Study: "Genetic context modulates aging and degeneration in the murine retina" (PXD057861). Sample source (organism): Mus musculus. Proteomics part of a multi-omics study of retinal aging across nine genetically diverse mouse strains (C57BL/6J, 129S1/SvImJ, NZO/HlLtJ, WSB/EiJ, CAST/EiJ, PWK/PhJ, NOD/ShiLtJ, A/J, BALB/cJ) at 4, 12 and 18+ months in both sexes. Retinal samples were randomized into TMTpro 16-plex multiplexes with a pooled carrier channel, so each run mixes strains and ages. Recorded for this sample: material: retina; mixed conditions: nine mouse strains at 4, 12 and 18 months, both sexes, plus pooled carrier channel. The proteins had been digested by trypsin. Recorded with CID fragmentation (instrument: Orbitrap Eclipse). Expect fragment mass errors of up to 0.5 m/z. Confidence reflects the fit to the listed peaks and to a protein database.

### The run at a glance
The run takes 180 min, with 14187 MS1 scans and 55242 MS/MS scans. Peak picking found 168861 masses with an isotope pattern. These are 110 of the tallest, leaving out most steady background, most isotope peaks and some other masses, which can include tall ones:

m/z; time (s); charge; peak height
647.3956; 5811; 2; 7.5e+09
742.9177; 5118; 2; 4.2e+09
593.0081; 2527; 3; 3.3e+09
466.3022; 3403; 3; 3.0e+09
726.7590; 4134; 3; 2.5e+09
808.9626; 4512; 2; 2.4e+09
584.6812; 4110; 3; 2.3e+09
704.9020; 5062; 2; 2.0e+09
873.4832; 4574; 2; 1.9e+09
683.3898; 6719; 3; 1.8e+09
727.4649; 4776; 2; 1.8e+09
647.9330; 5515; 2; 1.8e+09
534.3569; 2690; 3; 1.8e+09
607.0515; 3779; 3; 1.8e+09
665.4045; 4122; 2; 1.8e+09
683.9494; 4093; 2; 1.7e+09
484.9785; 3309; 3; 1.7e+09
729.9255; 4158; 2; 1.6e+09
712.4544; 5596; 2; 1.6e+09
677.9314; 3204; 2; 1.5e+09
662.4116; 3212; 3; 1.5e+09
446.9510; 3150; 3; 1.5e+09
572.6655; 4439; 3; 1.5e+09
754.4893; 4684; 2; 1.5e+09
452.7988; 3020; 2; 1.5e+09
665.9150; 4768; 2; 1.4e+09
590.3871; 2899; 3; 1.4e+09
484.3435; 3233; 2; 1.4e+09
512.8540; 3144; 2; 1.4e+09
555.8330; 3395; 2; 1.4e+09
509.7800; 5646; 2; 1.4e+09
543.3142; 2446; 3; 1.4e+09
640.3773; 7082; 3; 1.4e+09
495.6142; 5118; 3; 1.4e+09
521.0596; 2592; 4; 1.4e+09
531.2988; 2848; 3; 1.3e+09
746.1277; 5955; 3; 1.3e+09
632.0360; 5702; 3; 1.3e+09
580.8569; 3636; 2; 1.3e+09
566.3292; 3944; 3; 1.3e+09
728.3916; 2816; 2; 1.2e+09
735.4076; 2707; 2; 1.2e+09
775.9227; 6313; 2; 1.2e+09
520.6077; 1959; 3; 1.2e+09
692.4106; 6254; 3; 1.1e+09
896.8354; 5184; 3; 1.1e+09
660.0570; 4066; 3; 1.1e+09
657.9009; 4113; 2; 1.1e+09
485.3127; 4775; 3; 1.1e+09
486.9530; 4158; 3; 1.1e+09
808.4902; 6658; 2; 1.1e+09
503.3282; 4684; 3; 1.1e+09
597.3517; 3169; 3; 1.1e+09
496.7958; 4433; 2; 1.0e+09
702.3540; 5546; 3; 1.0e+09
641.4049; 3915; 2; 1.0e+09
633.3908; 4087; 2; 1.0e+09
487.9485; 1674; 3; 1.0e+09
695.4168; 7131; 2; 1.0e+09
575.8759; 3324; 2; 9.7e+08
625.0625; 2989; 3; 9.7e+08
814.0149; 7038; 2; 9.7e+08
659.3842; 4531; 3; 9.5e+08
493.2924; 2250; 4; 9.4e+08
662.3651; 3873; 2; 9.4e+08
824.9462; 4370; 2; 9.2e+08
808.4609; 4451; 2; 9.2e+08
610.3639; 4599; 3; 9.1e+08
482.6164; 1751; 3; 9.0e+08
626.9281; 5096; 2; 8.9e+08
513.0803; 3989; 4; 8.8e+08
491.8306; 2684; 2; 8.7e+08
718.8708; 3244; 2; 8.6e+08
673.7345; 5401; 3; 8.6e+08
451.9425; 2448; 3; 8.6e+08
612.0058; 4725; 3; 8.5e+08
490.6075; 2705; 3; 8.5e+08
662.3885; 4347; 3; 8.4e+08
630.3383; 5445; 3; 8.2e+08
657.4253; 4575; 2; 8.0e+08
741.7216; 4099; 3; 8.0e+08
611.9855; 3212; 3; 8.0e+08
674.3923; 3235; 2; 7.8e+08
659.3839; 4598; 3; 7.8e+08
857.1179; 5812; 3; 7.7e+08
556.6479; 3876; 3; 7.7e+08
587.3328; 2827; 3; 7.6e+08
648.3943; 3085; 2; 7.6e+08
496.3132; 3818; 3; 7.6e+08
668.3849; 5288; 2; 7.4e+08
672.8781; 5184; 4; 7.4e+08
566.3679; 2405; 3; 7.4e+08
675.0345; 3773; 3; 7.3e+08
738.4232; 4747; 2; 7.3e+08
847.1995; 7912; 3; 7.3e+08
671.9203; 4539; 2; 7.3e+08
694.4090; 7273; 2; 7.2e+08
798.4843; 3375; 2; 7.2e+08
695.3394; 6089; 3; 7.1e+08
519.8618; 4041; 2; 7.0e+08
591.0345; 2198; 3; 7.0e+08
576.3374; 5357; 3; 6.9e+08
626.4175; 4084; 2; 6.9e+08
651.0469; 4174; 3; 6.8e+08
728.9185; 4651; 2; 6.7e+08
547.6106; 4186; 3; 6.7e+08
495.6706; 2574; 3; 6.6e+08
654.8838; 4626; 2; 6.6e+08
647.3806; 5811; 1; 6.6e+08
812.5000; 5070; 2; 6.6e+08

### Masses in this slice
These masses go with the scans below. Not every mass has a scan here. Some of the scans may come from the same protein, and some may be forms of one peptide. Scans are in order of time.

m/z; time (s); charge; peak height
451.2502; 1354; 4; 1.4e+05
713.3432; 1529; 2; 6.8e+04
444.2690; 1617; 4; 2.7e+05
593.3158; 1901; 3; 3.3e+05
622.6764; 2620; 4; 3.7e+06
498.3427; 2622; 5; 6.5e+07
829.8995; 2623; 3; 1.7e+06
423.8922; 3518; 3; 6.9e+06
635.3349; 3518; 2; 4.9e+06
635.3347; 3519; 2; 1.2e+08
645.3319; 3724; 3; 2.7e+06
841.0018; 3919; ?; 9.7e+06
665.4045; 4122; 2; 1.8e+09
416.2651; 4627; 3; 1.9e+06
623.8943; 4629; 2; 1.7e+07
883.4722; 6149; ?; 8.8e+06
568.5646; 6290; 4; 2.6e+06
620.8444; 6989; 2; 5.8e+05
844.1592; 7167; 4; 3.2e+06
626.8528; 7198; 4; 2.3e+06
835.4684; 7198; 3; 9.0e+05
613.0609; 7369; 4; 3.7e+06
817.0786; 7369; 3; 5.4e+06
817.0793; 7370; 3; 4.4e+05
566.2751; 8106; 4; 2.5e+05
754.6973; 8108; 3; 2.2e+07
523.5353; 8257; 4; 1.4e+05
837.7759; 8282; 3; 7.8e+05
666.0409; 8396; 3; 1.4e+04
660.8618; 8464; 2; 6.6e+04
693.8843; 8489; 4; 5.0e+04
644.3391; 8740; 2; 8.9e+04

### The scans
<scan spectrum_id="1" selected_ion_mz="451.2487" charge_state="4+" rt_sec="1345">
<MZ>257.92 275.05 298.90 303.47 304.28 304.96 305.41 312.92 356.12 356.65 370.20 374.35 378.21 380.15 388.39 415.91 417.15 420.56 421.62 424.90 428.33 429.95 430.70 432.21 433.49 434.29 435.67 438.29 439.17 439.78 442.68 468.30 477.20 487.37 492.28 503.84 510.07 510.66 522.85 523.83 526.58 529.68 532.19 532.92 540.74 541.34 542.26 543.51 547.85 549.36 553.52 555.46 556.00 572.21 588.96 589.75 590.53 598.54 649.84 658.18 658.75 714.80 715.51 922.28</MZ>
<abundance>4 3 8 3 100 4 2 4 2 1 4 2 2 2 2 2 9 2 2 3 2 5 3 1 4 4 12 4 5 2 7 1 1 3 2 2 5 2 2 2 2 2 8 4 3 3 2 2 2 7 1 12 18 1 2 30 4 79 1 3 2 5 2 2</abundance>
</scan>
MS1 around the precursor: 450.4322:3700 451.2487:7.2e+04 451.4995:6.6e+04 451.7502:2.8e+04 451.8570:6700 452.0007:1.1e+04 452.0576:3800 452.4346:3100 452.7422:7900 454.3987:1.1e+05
Plausible peptides:
  HHVLHDQNVDK(tmtpro)R, 99%
Annotation: b2 at 275.05; y2++ at 304.28; b6++ at 370.20; b7++ at 434.29; b4 at 487.37; b9++ at 540.74; y11+++ at 556.00; y7++ at 589.75; b10++ at 598.54

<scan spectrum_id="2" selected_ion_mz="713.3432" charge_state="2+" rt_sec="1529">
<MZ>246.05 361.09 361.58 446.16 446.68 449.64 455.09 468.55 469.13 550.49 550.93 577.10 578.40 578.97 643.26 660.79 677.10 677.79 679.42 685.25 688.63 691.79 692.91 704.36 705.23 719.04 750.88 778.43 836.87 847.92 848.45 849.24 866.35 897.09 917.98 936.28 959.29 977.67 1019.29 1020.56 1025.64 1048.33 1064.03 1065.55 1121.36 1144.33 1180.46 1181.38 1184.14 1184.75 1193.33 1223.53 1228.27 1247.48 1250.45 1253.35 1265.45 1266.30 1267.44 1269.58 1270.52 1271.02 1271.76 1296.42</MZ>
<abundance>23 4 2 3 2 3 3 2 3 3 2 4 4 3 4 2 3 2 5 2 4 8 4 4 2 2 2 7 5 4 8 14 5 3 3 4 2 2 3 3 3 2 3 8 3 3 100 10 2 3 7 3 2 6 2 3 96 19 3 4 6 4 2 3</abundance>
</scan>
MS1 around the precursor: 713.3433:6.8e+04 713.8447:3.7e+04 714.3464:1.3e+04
Plausible peptides:
  (tmtpro)-GSEEAASEDAR, 99%
Annotation: y2 at 246.05; y3 at 361.09; y5 at 577.10; b3 at 578.40; a4 at 679.42; precursor-H2O++ at 704.36; b5 at 778.43; y8 at 848.45; b6 at 849.24; b7 at 936.28; y9-H2O at 959.29; b8 at 1065.55; b9 at 1180.46; b9 isotope at 1181.38; a10 at 1223.53

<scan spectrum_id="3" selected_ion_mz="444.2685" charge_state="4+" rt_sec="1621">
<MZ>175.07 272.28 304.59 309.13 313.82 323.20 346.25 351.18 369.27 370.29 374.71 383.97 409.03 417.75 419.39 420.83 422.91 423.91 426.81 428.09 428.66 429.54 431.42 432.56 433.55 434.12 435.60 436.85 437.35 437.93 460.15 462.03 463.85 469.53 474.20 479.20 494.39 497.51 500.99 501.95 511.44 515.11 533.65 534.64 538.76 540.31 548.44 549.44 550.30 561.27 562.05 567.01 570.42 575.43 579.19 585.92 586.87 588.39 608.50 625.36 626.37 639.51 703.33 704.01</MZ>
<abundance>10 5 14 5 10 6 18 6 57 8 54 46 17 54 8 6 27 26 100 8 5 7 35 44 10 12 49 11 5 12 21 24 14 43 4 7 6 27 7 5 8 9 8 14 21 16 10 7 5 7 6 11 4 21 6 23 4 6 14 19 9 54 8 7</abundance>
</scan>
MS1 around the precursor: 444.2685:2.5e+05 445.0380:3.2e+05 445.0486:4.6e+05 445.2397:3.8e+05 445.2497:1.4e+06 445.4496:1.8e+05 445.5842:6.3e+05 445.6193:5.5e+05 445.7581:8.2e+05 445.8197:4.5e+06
Plausible peptides:
  (tmtpro)-RRPPQPIQQPPR, 98%
Annotation: y1 at 175.07; y2 at 272.28; y3 at 369.27; y3 isotope at 370.29; b7+++ at 383.97; b8+++ at 426.81; b9+++ at 469.53; y4 at 497.51; b7++ at 575.43; y5 at 625.36; y5 isotope at 626.37; b8++ at 639.51

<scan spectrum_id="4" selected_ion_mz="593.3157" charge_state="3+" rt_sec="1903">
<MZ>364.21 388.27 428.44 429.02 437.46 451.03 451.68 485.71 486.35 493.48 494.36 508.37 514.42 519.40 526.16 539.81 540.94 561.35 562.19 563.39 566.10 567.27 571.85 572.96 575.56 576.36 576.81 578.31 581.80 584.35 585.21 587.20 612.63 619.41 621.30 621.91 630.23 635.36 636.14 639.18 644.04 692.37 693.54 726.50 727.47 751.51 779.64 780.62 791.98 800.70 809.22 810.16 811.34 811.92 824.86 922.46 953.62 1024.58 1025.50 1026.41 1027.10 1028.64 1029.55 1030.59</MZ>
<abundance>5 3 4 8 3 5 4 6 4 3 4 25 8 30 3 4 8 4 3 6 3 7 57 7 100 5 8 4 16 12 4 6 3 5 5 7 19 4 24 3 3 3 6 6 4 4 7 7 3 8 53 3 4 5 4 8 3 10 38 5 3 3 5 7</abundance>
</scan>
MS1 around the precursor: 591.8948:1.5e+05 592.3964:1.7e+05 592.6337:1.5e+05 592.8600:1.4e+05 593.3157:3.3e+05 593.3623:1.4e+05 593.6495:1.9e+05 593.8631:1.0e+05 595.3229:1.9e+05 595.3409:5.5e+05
Plausible peptides:
  (tmtpro)-VDAHENGDQGK(tmtpro), 99%
Annotation: b5++ at 429.02; y2 at 508.37; b7++ at 514.42; b2 at 519.40; b8++ at 571.85; y9++ at 630.23; b9++ or y3 at 636.14; y4 at 751.51; y6 at 922.46

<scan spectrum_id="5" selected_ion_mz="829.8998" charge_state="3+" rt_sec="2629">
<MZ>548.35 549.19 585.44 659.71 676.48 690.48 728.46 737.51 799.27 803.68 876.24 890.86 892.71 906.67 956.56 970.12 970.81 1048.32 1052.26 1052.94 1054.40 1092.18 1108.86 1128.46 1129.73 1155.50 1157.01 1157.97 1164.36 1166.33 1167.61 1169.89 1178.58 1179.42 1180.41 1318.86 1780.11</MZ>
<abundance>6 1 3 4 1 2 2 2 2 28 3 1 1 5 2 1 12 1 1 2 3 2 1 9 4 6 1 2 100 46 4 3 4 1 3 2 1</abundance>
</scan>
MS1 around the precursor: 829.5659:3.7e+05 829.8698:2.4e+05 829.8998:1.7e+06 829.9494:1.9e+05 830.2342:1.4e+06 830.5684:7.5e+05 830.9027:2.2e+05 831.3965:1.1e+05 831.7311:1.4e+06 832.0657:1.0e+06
Plausible peptides:
  (tmtpro)-K(tmtpro)K(tmtpro)PLK(tmtpro)QPK(tmtpro), 90%
Annotation: y2 at 548.35; y2 isotope at 549.19; b2++ at 585.44; b1 at 737.51; y7++ at 876.24; b5++ at 906.67; b6++ at 970.81; b2 at 1169.89; y6 at 1318.86

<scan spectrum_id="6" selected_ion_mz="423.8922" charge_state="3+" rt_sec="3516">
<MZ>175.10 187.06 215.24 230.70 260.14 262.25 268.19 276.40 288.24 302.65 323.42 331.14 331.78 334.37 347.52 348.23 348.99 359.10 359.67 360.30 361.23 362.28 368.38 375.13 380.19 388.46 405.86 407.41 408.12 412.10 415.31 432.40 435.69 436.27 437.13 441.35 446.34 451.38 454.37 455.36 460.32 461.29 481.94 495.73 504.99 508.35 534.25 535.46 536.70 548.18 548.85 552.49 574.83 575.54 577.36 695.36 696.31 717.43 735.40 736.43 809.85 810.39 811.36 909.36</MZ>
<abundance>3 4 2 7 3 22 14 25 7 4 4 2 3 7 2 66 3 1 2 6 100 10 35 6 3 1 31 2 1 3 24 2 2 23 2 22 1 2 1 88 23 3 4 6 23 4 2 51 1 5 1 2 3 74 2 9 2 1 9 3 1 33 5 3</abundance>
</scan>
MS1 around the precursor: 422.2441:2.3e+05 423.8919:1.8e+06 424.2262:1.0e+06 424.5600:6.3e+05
Plausible peptides:
  (tmtpro)-MVC(cam)DVVSR, 99%
Annotation: y1 at 175.10; y4++ at 230.70; y2 at 262.25; b2++ at 268.19; y5++ at 288.24; b3++ at 348.23; y3 at 361.23; y3 isotope at 362.28; y6++ at 368.38; b4++ at 405.86; b1 at 436.27; b1 isotope at 437.13; b5++ at 455.36; y4 at 460.32; y4 isotope at 461.29; b6++ at 504.99; b2 at 535.46; y5 at 575.54; b3 at 695.36; b3 isotope at 696.31; y6 at 735.40; y6 isotope at 736.43; b4 at 810.39; b4 isotope at 811.36; b5 at 909.36

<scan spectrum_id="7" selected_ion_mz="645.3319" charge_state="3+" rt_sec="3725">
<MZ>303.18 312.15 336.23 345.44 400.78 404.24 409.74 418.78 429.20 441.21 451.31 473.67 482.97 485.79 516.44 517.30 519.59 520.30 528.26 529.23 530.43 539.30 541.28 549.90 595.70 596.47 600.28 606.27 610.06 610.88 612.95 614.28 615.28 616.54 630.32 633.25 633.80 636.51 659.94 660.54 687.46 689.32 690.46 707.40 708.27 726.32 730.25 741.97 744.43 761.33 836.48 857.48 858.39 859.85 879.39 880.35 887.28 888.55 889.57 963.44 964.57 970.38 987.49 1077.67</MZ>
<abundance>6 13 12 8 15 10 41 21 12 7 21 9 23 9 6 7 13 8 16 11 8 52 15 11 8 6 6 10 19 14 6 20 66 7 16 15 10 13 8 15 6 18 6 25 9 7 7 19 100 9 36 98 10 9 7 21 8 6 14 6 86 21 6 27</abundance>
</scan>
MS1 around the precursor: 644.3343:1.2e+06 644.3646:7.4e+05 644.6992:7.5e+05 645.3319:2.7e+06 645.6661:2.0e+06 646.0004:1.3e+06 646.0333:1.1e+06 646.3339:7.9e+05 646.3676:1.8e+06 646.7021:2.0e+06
Plausible peptides:
  (tmtpro)-VDSTEQIIESSEHR, 99%
Annotation: y2 at 312.15; b1 at 404.24; y7++ at 429.20; y3 at 441.21; y8++ at 485.79; y4 at 528.26; b7++ at 539.30; y9++ at 549.90; y10++ at 614.28; y5 at 615.28; b9++ at 660.54; b4-H2O at 689.32; b4-H2O isotope at 690.46; b4 at 707.40; b4 isotope at 708.27; y6-H2O at 726.32; y6 at 744.43; b5 at 836.48; y7 at 857.48; y7 isotope at 858.39; b13++ at 880.35; b6 at 964.57; b7 at 1077.67

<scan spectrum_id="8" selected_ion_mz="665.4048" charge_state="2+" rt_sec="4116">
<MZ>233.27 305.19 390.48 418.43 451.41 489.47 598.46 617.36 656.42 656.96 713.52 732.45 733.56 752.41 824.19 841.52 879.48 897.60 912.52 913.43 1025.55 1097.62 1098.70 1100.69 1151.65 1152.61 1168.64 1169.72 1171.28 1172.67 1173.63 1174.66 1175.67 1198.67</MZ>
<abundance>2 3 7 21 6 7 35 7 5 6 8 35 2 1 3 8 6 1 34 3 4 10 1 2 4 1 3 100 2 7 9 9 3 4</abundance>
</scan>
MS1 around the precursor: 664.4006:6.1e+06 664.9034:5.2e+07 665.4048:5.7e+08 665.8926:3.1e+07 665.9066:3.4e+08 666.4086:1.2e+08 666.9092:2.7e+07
Plausible peptides: unknown

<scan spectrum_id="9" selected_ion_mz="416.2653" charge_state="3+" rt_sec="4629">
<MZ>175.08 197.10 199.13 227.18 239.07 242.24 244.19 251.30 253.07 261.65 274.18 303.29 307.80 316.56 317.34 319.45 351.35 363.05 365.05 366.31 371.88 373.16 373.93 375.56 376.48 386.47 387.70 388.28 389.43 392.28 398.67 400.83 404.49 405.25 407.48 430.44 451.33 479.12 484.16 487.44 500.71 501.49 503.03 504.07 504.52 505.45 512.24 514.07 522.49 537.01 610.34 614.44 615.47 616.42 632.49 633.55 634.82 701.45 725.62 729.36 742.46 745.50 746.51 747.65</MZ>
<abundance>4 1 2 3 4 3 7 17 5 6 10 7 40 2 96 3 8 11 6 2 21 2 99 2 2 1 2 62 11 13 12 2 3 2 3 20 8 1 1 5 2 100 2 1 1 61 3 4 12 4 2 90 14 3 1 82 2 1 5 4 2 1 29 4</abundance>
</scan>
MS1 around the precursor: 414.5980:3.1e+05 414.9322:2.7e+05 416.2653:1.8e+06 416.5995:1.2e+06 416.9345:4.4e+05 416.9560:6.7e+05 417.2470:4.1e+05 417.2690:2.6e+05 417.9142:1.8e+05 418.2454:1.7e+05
Plausible peptides:
  (tmtpro)-SLQLINVR, 99%
Annotation: y1 at 175.08; y4++ at 251.30; y2 at 274.18; y5++ at 307.80; b3++ at 317.34; y6++ at 371.88; b4++ at 373.93; y3 at 388.28; y3 isotope at 389.43; b1 at 392.28; b5++ at 430.44; y4 at 501.49; b2 at 505.45; b7++ at 537.01; y5 at 614.44; b3 at 633.55; y6 at 742.46; b4 at 746.51; b4 isotope at 747.65

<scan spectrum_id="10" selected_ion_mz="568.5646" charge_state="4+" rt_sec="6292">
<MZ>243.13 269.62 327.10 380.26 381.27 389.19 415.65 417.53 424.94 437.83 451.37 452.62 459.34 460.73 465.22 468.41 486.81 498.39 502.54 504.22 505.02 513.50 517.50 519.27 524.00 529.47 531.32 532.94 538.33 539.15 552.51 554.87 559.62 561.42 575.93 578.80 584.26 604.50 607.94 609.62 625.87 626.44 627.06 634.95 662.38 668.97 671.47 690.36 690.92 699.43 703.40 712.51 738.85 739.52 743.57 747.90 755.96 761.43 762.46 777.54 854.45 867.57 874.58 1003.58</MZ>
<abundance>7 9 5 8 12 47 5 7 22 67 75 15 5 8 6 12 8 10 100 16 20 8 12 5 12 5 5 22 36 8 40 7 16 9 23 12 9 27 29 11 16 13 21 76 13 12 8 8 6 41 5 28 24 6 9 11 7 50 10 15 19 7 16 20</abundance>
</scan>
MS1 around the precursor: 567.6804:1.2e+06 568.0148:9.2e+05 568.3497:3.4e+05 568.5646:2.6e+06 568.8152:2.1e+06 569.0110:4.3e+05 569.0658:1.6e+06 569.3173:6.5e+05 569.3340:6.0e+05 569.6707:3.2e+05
Plausible peptides:
  (tmtpro)-EIDVLEFGESAPAASK(tmtpro), 99%
Annotation: y5++ at 389.19; y6++ at 424.94; b5++ at 437.83; y1 at 451.37; y7++ at 468.41; b6++ at 502.54; y8-H2O++ at 524.00; y8++ at 532.94; y2 at 538.33; y2 isotope at 539.15; y9-H2O++ at 552.51; y9++ at 561.42; b8++ at 604.50; y10-H2O++ at 625.87; y10++ at 634.95; b3 at 662.38; b9++ at 668.97; y11-H2O++ at 690.36; y11++ at 699.43; b10-H2O++ at 703.40; b10++ at 712.51; b11++ at 747.90; y12++ at 755.96; b4 at 761.43; b4 isotope at 762.46; y5 at 777.54; b14++ at 867.57; b5 at 874.58; b6 at 1003.58

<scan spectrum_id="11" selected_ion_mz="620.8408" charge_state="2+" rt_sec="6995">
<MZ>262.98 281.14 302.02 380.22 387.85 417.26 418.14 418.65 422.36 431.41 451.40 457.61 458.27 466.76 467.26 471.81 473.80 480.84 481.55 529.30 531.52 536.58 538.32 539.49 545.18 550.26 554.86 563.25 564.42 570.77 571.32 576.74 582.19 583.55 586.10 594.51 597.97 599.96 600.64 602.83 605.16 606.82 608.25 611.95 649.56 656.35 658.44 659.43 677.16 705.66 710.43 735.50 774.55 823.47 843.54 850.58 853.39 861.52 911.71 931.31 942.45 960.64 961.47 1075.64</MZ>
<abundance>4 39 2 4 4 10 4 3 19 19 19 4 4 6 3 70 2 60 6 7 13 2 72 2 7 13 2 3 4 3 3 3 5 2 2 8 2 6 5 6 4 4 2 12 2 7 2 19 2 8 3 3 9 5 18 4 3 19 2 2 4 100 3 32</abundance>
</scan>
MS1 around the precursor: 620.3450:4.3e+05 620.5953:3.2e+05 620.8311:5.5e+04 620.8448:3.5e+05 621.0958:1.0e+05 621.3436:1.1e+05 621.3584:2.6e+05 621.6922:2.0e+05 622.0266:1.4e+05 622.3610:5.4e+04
Plausible peptides: unidentified

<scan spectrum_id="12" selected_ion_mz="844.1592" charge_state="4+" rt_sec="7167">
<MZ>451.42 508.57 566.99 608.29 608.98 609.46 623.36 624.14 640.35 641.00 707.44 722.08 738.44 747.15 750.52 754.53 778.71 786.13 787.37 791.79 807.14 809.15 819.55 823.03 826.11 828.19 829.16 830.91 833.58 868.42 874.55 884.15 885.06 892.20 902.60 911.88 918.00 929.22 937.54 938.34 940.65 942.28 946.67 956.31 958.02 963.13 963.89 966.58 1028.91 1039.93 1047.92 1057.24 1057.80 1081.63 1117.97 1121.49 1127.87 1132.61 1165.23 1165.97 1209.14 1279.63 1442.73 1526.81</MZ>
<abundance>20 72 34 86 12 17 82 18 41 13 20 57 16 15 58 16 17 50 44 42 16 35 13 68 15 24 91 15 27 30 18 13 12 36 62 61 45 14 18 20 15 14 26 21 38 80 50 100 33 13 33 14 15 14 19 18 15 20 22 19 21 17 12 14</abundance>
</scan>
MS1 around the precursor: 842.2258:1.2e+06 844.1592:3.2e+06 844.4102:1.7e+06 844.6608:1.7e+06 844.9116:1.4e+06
Plausible peptides:
  (tmtpro)-FGVPQIGEFYGATEC(cam)NC(cam)SIANMDGK(tmtpro), 99%
Annotation: y1 at 451.42; y2 at 508.57; b3 at 608.29; y3 at 623.36; y10++ at 707.44; y4 at 754.53; b12++ at 786.13; b5 at 833.58; y5 at 868.42; b14-H2O++ at 892.20; y13++ at 902.60; y14++ at 938.34; b6 at 946.67; y15++ at 966.58; y16++ at 1047.92; b17++ at 1117.97; y17++ or y8-H2O at 1121.49; b8 at 1132.61; b19-H2O++ at 1209.14; b9 at 1279.63; b10 at 1442.73

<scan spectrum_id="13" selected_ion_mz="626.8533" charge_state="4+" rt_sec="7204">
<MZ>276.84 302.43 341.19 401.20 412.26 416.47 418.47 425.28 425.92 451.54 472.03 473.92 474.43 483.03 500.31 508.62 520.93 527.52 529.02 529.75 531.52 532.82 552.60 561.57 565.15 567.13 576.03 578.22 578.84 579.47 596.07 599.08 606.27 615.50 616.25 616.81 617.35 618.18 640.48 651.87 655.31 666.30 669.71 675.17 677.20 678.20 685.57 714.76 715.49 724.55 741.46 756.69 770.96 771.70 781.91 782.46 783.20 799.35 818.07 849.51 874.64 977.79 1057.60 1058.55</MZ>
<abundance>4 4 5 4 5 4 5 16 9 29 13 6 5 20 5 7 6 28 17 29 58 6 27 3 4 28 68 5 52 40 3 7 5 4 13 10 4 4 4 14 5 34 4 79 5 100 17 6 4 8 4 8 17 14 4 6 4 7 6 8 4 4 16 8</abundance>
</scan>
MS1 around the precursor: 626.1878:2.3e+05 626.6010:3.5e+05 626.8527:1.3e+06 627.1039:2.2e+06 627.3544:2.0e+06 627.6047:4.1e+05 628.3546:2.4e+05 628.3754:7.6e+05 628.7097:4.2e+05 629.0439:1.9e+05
Plausible peptides:
  (tmtpro)-IIPGADADVVVWDPEATK(tmtpro), 99%
Annotation: b1 at 418.47; y5++ at 425.28; y1 at 451.54; b7++ at 472.03; y6++ at 483.03; b2 at 531.52; y2 at 552.60; y7++ at 576.03; b9++ at 578.84; y9++ at 675.17; b11++ at 678.20; b4 at 685.57; y10++ at 724.55; b5 at 756.69; b12++ at 770.96; y5 at 849.51; b8 at 1057.60; b8 isotope at 1058.55

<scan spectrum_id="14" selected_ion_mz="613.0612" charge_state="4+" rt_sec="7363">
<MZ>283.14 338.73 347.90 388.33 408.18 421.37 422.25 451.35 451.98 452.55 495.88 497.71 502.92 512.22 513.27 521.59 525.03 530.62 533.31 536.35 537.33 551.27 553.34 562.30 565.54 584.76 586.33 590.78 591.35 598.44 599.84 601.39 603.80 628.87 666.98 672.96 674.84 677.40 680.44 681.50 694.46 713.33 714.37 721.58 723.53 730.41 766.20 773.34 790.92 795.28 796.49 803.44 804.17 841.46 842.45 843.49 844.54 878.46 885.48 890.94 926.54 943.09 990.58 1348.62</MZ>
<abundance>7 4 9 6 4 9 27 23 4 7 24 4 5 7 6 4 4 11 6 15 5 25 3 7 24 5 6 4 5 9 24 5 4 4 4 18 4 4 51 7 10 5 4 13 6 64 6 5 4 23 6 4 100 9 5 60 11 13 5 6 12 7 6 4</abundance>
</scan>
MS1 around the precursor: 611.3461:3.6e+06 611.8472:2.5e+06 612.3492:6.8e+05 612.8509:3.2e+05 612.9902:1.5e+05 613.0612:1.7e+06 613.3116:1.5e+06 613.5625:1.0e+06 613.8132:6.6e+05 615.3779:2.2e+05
Plausible peptides:
  (tmtpro)-IDFYFDENPYFENK(tmtpro), 99%
Annotation: y3++ at 347.90; y4++ at 421.37; b4++ at 422.25; y1 at 451.35; b5++ at 495.88; y5++ at 502.92; b2 at 533.31; y6++ at 551.27; y2 at 565.54; y8++ at 672.96; b8++ at 674.84; y3-NH3 at 677.40; b3 at 680.44; b3 isotope at 681.50; y3 at 694.46; y9-H2O++ at 721.58; b9++ at 723.53; y9++ at 730.41; y10++ at 804.17; y4 at 841.46; y4 isotope at 842.45; b4 at 843.49; b4 isotope at 844.54; b11++ at 878.46; y11++ at 885.48; b12++ at 943.09; b5 at 990.58; b8 at 1348.62

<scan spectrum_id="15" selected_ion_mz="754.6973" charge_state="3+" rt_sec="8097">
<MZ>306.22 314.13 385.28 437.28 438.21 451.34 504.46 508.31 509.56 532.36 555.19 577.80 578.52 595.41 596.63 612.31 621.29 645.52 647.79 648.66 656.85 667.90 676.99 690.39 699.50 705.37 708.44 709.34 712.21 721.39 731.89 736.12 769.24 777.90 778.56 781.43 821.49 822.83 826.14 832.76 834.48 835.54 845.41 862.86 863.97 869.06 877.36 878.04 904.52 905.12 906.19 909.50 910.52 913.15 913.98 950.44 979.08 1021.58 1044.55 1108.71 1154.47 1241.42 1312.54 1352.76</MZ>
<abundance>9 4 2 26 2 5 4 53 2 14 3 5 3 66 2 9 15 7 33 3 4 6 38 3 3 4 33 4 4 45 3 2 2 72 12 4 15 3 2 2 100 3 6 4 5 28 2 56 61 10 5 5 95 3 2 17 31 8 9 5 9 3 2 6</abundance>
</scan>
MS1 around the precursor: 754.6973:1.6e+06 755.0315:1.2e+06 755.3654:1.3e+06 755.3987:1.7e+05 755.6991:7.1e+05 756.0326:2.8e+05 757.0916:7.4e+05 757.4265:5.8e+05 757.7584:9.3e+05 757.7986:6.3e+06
Plausible peptides:
  (tmtpro)-MEDTEPFSAELLSAMMR, 99%
Annotation: y2 at 306.22; y3 at 437.28; y3 isotope at 438.21; y4 at 508.31; y5 at 595.41; b8-H2O++ at 612.31; b8++ at 621.29; b9-H2O++ at 647.79; b9++ at 656.85; y12-H2O++ at 667.90; y12++ at 676.99; y6-H2O at 690.39; y6 at 708.44; y6 isotope at 709.34; b10++ at 721.39; b11++ at 777.90; b4 at 781.43; y7 at 821.49; b12++ at 834.48; b13-H2O++ at 869.06; b13++ at 878.04; b14-H2O++ at 904.52; b5 at 910.52; y8 at 950.44; b15++ at 979.08; y9 at 1021.58; b16++ at 1044.55; y10 at 1108.71; b7 at 1154.47; b9 at 1312.54; y12 at 1352.76

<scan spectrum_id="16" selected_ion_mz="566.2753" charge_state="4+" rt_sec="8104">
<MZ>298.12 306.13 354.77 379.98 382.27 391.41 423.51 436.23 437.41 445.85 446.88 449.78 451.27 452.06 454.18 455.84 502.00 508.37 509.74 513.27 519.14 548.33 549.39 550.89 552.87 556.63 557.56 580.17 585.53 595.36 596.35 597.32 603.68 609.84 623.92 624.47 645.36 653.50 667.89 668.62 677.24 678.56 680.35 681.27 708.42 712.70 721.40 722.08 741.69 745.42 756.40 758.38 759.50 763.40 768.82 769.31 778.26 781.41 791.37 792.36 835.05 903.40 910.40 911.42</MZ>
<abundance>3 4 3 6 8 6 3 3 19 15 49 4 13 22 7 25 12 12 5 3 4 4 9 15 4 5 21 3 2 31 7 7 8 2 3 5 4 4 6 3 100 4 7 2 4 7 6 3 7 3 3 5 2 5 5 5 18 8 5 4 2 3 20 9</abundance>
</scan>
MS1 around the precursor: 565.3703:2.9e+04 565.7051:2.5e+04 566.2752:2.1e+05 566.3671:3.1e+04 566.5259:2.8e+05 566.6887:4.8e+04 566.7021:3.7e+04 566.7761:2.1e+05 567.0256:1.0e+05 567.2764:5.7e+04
Same neutral mass as scan 15, at another charge and at about the same time. The peaks in common include that scan's b5, b11++, y2, y3, y4, y5, y6 and y12++.
Plausible peptides:
  (tmtpro)-MEDTEPFSAELLSAMMR, 99%
Annotation: y2 at 306.13; b1 at 436.23; y3 at 437.41; b5++ at 455.84; y4 at 508.37; y5 at 595.36; y5 isotope at 596.35; y12++ at 677.24; b3 at 680.35; b3 isotope at 681.27; y6 at 708.42; b11++ at 778.26; b4 at 781.41; b5 at 910.40; b5 isotope at 911.42

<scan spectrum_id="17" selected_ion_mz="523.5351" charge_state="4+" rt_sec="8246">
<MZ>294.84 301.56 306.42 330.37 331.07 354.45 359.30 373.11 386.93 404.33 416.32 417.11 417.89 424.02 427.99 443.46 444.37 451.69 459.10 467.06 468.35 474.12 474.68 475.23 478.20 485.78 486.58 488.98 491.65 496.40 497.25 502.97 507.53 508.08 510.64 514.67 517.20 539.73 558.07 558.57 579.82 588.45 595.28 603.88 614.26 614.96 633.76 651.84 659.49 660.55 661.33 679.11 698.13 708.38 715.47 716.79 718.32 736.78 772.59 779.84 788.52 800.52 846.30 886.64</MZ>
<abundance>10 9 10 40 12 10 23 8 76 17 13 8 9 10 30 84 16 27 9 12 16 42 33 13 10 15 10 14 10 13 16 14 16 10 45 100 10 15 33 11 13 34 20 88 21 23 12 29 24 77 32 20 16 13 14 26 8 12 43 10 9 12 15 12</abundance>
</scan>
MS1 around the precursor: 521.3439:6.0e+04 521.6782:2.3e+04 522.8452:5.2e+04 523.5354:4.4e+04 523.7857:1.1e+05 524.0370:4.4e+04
Plausible peptides:
  (tmtpro)-VIAALLQTMEDQGNQR, 99%
Annotation: b1 at 404.33; y4 at 474.12; y9++ at 539.73; b8++ at 558.07; b3 at 588.45; y10++ at 603.88; b4 at 659.49; y11++ at 660.55; y12++ at 716.79; b5 at 772.59

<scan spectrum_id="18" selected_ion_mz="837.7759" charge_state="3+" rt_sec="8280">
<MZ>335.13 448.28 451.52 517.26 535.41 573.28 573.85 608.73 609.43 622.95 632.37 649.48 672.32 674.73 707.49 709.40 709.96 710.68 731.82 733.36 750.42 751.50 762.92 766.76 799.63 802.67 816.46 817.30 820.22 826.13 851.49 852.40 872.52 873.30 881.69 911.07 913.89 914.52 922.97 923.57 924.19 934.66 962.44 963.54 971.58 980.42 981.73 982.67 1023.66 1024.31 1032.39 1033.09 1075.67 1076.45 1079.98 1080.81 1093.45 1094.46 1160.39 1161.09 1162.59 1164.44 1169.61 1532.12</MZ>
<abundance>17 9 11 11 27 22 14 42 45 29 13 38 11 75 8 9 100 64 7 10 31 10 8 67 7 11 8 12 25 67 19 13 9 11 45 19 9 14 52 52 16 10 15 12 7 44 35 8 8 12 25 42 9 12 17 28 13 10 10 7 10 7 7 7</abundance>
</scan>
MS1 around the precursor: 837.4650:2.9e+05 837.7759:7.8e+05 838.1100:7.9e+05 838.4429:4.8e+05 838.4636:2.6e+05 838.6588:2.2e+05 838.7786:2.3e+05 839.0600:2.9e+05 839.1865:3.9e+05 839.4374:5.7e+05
Plausible peptides:
  (tmtpro)-TLTSPLDLAMALETTNSLC(cam)R, 99%
Annotation: y2 at 335.13; y3 at 448.28; y4-H2O or b7++ at 517.26; y4 at 535.41; y5-NH3 at 632.37; y5 at 649.48; b10++ at 674.73; b4 at 707.49; b11++ at 709.96; y6-NH3 at 733.36; y6 at 750.42; y6 isotope at 751.50; b12++ at 766.76; y7 at 851.49; y7 isotope at 852.40; b14-H2O++ at 872.52; b14++ at 881.69; b15-H2O++ at 922.97; y8-H2O at 962.44; y8-H2O isotope at 963.54; y8 at 980.42; b17-H2O++ at 1023.66; y9-H2O at 1075.67; y9 at 1093.45; y9 isotope at 1094.46; b19-H2O++ at 1160.39; y10 at 1164.44; b12 at 1532.12

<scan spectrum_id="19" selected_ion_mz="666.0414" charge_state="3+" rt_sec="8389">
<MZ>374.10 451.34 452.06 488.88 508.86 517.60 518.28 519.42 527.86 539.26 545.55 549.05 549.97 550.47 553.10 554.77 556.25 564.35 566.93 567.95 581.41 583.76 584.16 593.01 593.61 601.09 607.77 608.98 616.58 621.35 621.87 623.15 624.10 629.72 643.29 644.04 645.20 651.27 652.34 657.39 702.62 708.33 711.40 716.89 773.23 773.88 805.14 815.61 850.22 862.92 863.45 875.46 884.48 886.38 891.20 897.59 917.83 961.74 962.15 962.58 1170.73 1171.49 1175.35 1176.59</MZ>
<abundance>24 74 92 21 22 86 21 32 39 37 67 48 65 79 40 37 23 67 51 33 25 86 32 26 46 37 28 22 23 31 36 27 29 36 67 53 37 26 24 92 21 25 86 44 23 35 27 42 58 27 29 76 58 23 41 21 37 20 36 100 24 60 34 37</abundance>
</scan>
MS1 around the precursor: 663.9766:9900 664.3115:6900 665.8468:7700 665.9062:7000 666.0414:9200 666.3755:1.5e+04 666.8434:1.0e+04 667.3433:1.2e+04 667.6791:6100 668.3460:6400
Plausible peptides:
  (tmtpro)-AWDWVHWFLK(tmtpro), 99%
Annotation: y1 at 451.34; y5++ at 518.28; b6++ at 550.47; y2 at 564.35; b7++ at 643.29; y3 at 711.40; b8++ at 716.89; b9++ at 773.88; b4 at 863.45; y4 at 897.59; b5 at 962.58

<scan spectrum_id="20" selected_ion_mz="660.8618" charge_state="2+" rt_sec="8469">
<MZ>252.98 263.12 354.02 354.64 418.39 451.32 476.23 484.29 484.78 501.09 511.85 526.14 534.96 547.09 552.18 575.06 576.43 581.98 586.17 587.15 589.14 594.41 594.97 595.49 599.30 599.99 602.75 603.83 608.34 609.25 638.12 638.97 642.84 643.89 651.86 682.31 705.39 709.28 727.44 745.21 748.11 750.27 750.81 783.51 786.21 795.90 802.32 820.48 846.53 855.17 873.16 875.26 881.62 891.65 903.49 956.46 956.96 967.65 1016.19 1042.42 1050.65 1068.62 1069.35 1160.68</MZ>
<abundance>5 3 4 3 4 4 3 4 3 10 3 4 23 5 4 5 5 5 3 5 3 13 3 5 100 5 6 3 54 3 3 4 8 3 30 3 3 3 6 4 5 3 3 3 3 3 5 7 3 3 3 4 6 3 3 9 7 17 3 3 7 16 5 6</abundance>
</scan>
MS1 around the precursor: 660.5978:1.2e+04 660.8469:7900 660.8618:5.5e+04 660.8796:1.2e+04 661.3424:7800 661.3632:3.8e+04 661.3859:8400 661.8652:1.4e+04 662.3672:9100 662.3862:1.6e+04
Plausible peptides:
  (tmtpro)-LTGPFFTFS, 99%
Annotation: y2 at 252.98; y3 at 354.02; b1 at 418.39; y4 at 501.09; b3 at 576.43; precursor-H2O++ at 651.86; y6-H2O at 727.44; b5 at 820.48; y8 at 903.49; b6 at 967.65; b7-H2O at 1050.65; b7 at 1068.62

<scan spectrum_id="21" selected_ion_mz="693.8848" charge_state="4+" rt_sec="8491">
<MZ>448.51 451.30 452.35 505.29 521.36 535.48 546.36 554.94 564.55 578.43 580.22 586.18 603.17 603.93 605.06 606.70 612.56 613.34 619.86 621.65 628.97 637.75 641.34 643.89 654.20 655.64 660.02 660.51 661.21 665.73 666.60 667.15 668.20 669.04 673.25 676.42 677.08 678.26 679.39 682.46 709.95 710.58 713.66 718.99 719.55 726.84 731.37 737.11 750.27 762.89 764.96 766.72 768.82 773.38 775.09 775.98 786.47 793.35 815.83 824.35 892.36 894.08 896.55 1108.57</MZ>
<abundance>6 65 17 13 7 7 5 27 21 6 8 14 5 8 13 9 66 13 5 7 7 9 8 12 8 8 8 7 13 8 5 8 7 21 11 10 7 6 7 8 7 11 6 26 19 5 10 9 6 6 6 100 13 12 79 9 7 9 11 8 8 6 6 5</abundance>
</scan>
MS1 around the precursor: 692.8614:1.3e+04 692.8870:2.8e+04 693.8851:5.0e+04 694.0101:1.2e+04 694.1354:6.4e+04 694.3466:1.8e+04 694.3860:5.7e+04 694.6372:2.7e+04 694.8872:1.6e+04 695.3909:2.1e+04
Plausible peptides:
  (tmtpro)-EFPFALVVQTLPGTC(cam)EDLK(tmtpro), 99%
Annotation: y1 at 451.30; y1 isotope at 452.35; y2-H2O at 546.36; y2 at 564.55; y8++ at 612.56; y9++ at 669.04; y3 at 679.39; b10++ at 718.99; y10++ at 719.55; b11-H2O++ at 766.72; b5 at 896.55

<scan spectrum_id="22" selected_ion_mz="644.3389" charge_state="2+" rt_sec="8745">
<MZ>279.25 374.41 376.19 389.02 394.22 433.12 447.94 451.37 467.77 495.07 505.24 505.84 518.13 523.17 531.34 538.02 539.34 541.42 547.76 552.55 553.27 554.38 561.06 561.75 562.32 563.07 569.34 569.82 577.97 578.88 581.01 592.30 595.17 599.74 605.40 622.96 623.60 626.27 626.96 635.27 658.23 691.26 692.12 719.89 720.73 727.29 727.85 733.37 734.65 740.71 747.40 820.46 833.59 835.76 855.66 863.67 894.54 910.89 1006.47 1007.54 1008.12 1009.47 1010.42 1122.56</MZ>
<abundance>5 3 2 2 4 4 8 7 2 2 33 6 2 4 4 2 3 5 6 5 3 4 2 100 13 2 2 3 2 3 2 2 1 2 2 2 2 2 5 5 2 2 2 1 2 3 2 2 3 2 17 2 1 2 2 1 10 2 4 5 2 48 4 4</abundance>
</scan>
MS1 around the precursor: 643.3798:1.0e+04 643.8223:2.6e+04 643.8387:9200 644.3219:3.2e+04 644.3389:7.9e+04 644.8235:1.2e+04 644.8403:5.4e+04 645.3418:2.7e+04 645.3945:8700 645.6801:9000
Plausible peptides:
  (tmtpro)-QQWFDLF, 99%
Annotation: y2 at 279.25; y3-H2O at 376.19; y3 at 394.22; b1 at 433.12; y4-H2O at 523.17; y4 at 541.42; y5 at 727.29; b3 at 747.40; b4 at 894.54; b5 at 1009.47; b5 isotope at 1010.42; b6 at 1122.56

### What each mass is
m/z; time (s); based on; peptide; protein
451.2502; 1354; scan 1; HHVLHDQNVDK(tmtpro)R; Ogdh
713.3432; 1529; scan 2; (tmtpro)-GSEEAASEDAR; Clic6
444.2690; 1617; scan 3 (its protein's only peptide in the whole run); (tmtpro)-RRPPQPIQQPPR; Adam10 (rests on one peptide)
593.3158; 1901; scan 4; (tmtpro)-VDAHENGDQGK(tmtpro); Clic6
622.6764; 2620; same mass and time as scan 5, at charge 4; (tmtpro)-K(tmtpro)K(tmtpro)PLK(tmtpro)QPK(tmtpro); Tma7
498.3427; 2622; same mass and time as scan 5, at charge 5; (tmtpro)-K(tmtpro)K(tmtpro)PLK(tmtpro)QPK(tmtpro); Tma7
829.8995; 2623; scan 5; (tmtpro)-K(tmtpro)K(tmtpro)PLK(tmtpro)QPK(tmtpro); Tma7
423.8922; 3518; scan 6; (tmtpro)-MVC(cam)DVVSR; Gnao1
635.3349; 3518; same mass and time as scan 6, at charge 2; (tmtpro)-MVC(cam)DVVSR; Gnao1
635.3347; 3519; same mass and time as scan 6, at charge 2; (tmtpro)-MVC(cam)DVVSR; Gnao1
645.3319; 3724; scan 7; (tmtpro)-VDSTEQIIESSEHR; Impg2
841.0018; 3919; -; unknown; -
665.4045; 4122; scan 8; unknown; -
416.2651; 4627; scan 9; (tmtpro)-SLQLINVR; Impg2
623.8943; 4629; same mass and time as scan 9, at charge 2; (tmtpro)-SLQLINVR; Impg2
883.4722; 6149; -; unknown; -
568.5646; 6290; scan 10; (tmtpro)-EIDVLEFGESAPAASK(tmtpro); Palm
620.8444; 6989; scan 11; unknown; -
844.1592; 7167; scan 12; (tmtpro)-FGVPQIGEFYGATEC(cam)NC(cam)SIANMDGK(tmtpro); Slc27a1
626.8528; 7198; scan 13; (tmtpro)-IIPGADADVVVWDPEATK(tmtpro); Dpysl5
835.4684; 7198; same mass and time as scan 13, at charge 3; (tmtpro)-IIPGADADVVVWDPEATK(tmtpro); Dpysl5
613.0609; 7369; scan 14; (tmtpro)-IDFYFDENPYFENK(tmtpro); Set
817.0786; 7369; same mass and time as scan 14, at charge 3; (tmtpro)-IDFYFDENPYFENK(tmtpro); Set
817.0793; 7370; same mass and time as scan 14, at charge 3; (tmtpro)-IDFYFDENPYFENK(tmtpro); Set
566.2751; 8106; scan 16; (tmtpro)-MEDTEPFSAELLSAMMR; Gnao1
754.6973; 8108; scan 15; (tmtpro)-MEDTEPFSAELLSAMMR; Gnao1
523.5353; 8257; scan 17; (tmtpro)-VIAALLQTMEDQGNQR; Ipo5
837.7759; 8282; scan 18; (tmtpro)-TLTSPLDLAMALETTNSLC(cam)R; Sugp2
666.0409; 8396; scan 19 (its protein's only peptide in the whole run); (tmtpro)-AWDWVHWFLK(tmtpro); Mboat7 (rests on one peptide)
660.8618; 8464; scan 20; (tmtpro)-LTGPFFTFS; Dnajb2
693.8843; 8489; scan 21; (tmtpro)-EFPFALVVQTLPGTC(cam)EDLK(tmtpro); A2m
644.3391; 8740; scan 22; (tmtpro)-QQWFDLF; Cul5

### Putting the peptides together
- Scans 2 and 4: 2 peptides of Chloride intracellular channel protein 6 (Clic6, Q8BHB9). These scans cover residues 251-272 of its 596 residues.
- Scans 6, 15 and 16: 2 peptides of Guanine nucleotide-binding protein G(o) subunit alpha (Gnao1, P18872). These scans cover residues 106-130 of its 354 residues.
- Scans 7 and 9: 2 peptides of Interphotoreceptor matrix proteoglycan 2 (Impg2, Q80XH2). These scans cover residues 375-382 and 661-674 of its 1243 residues.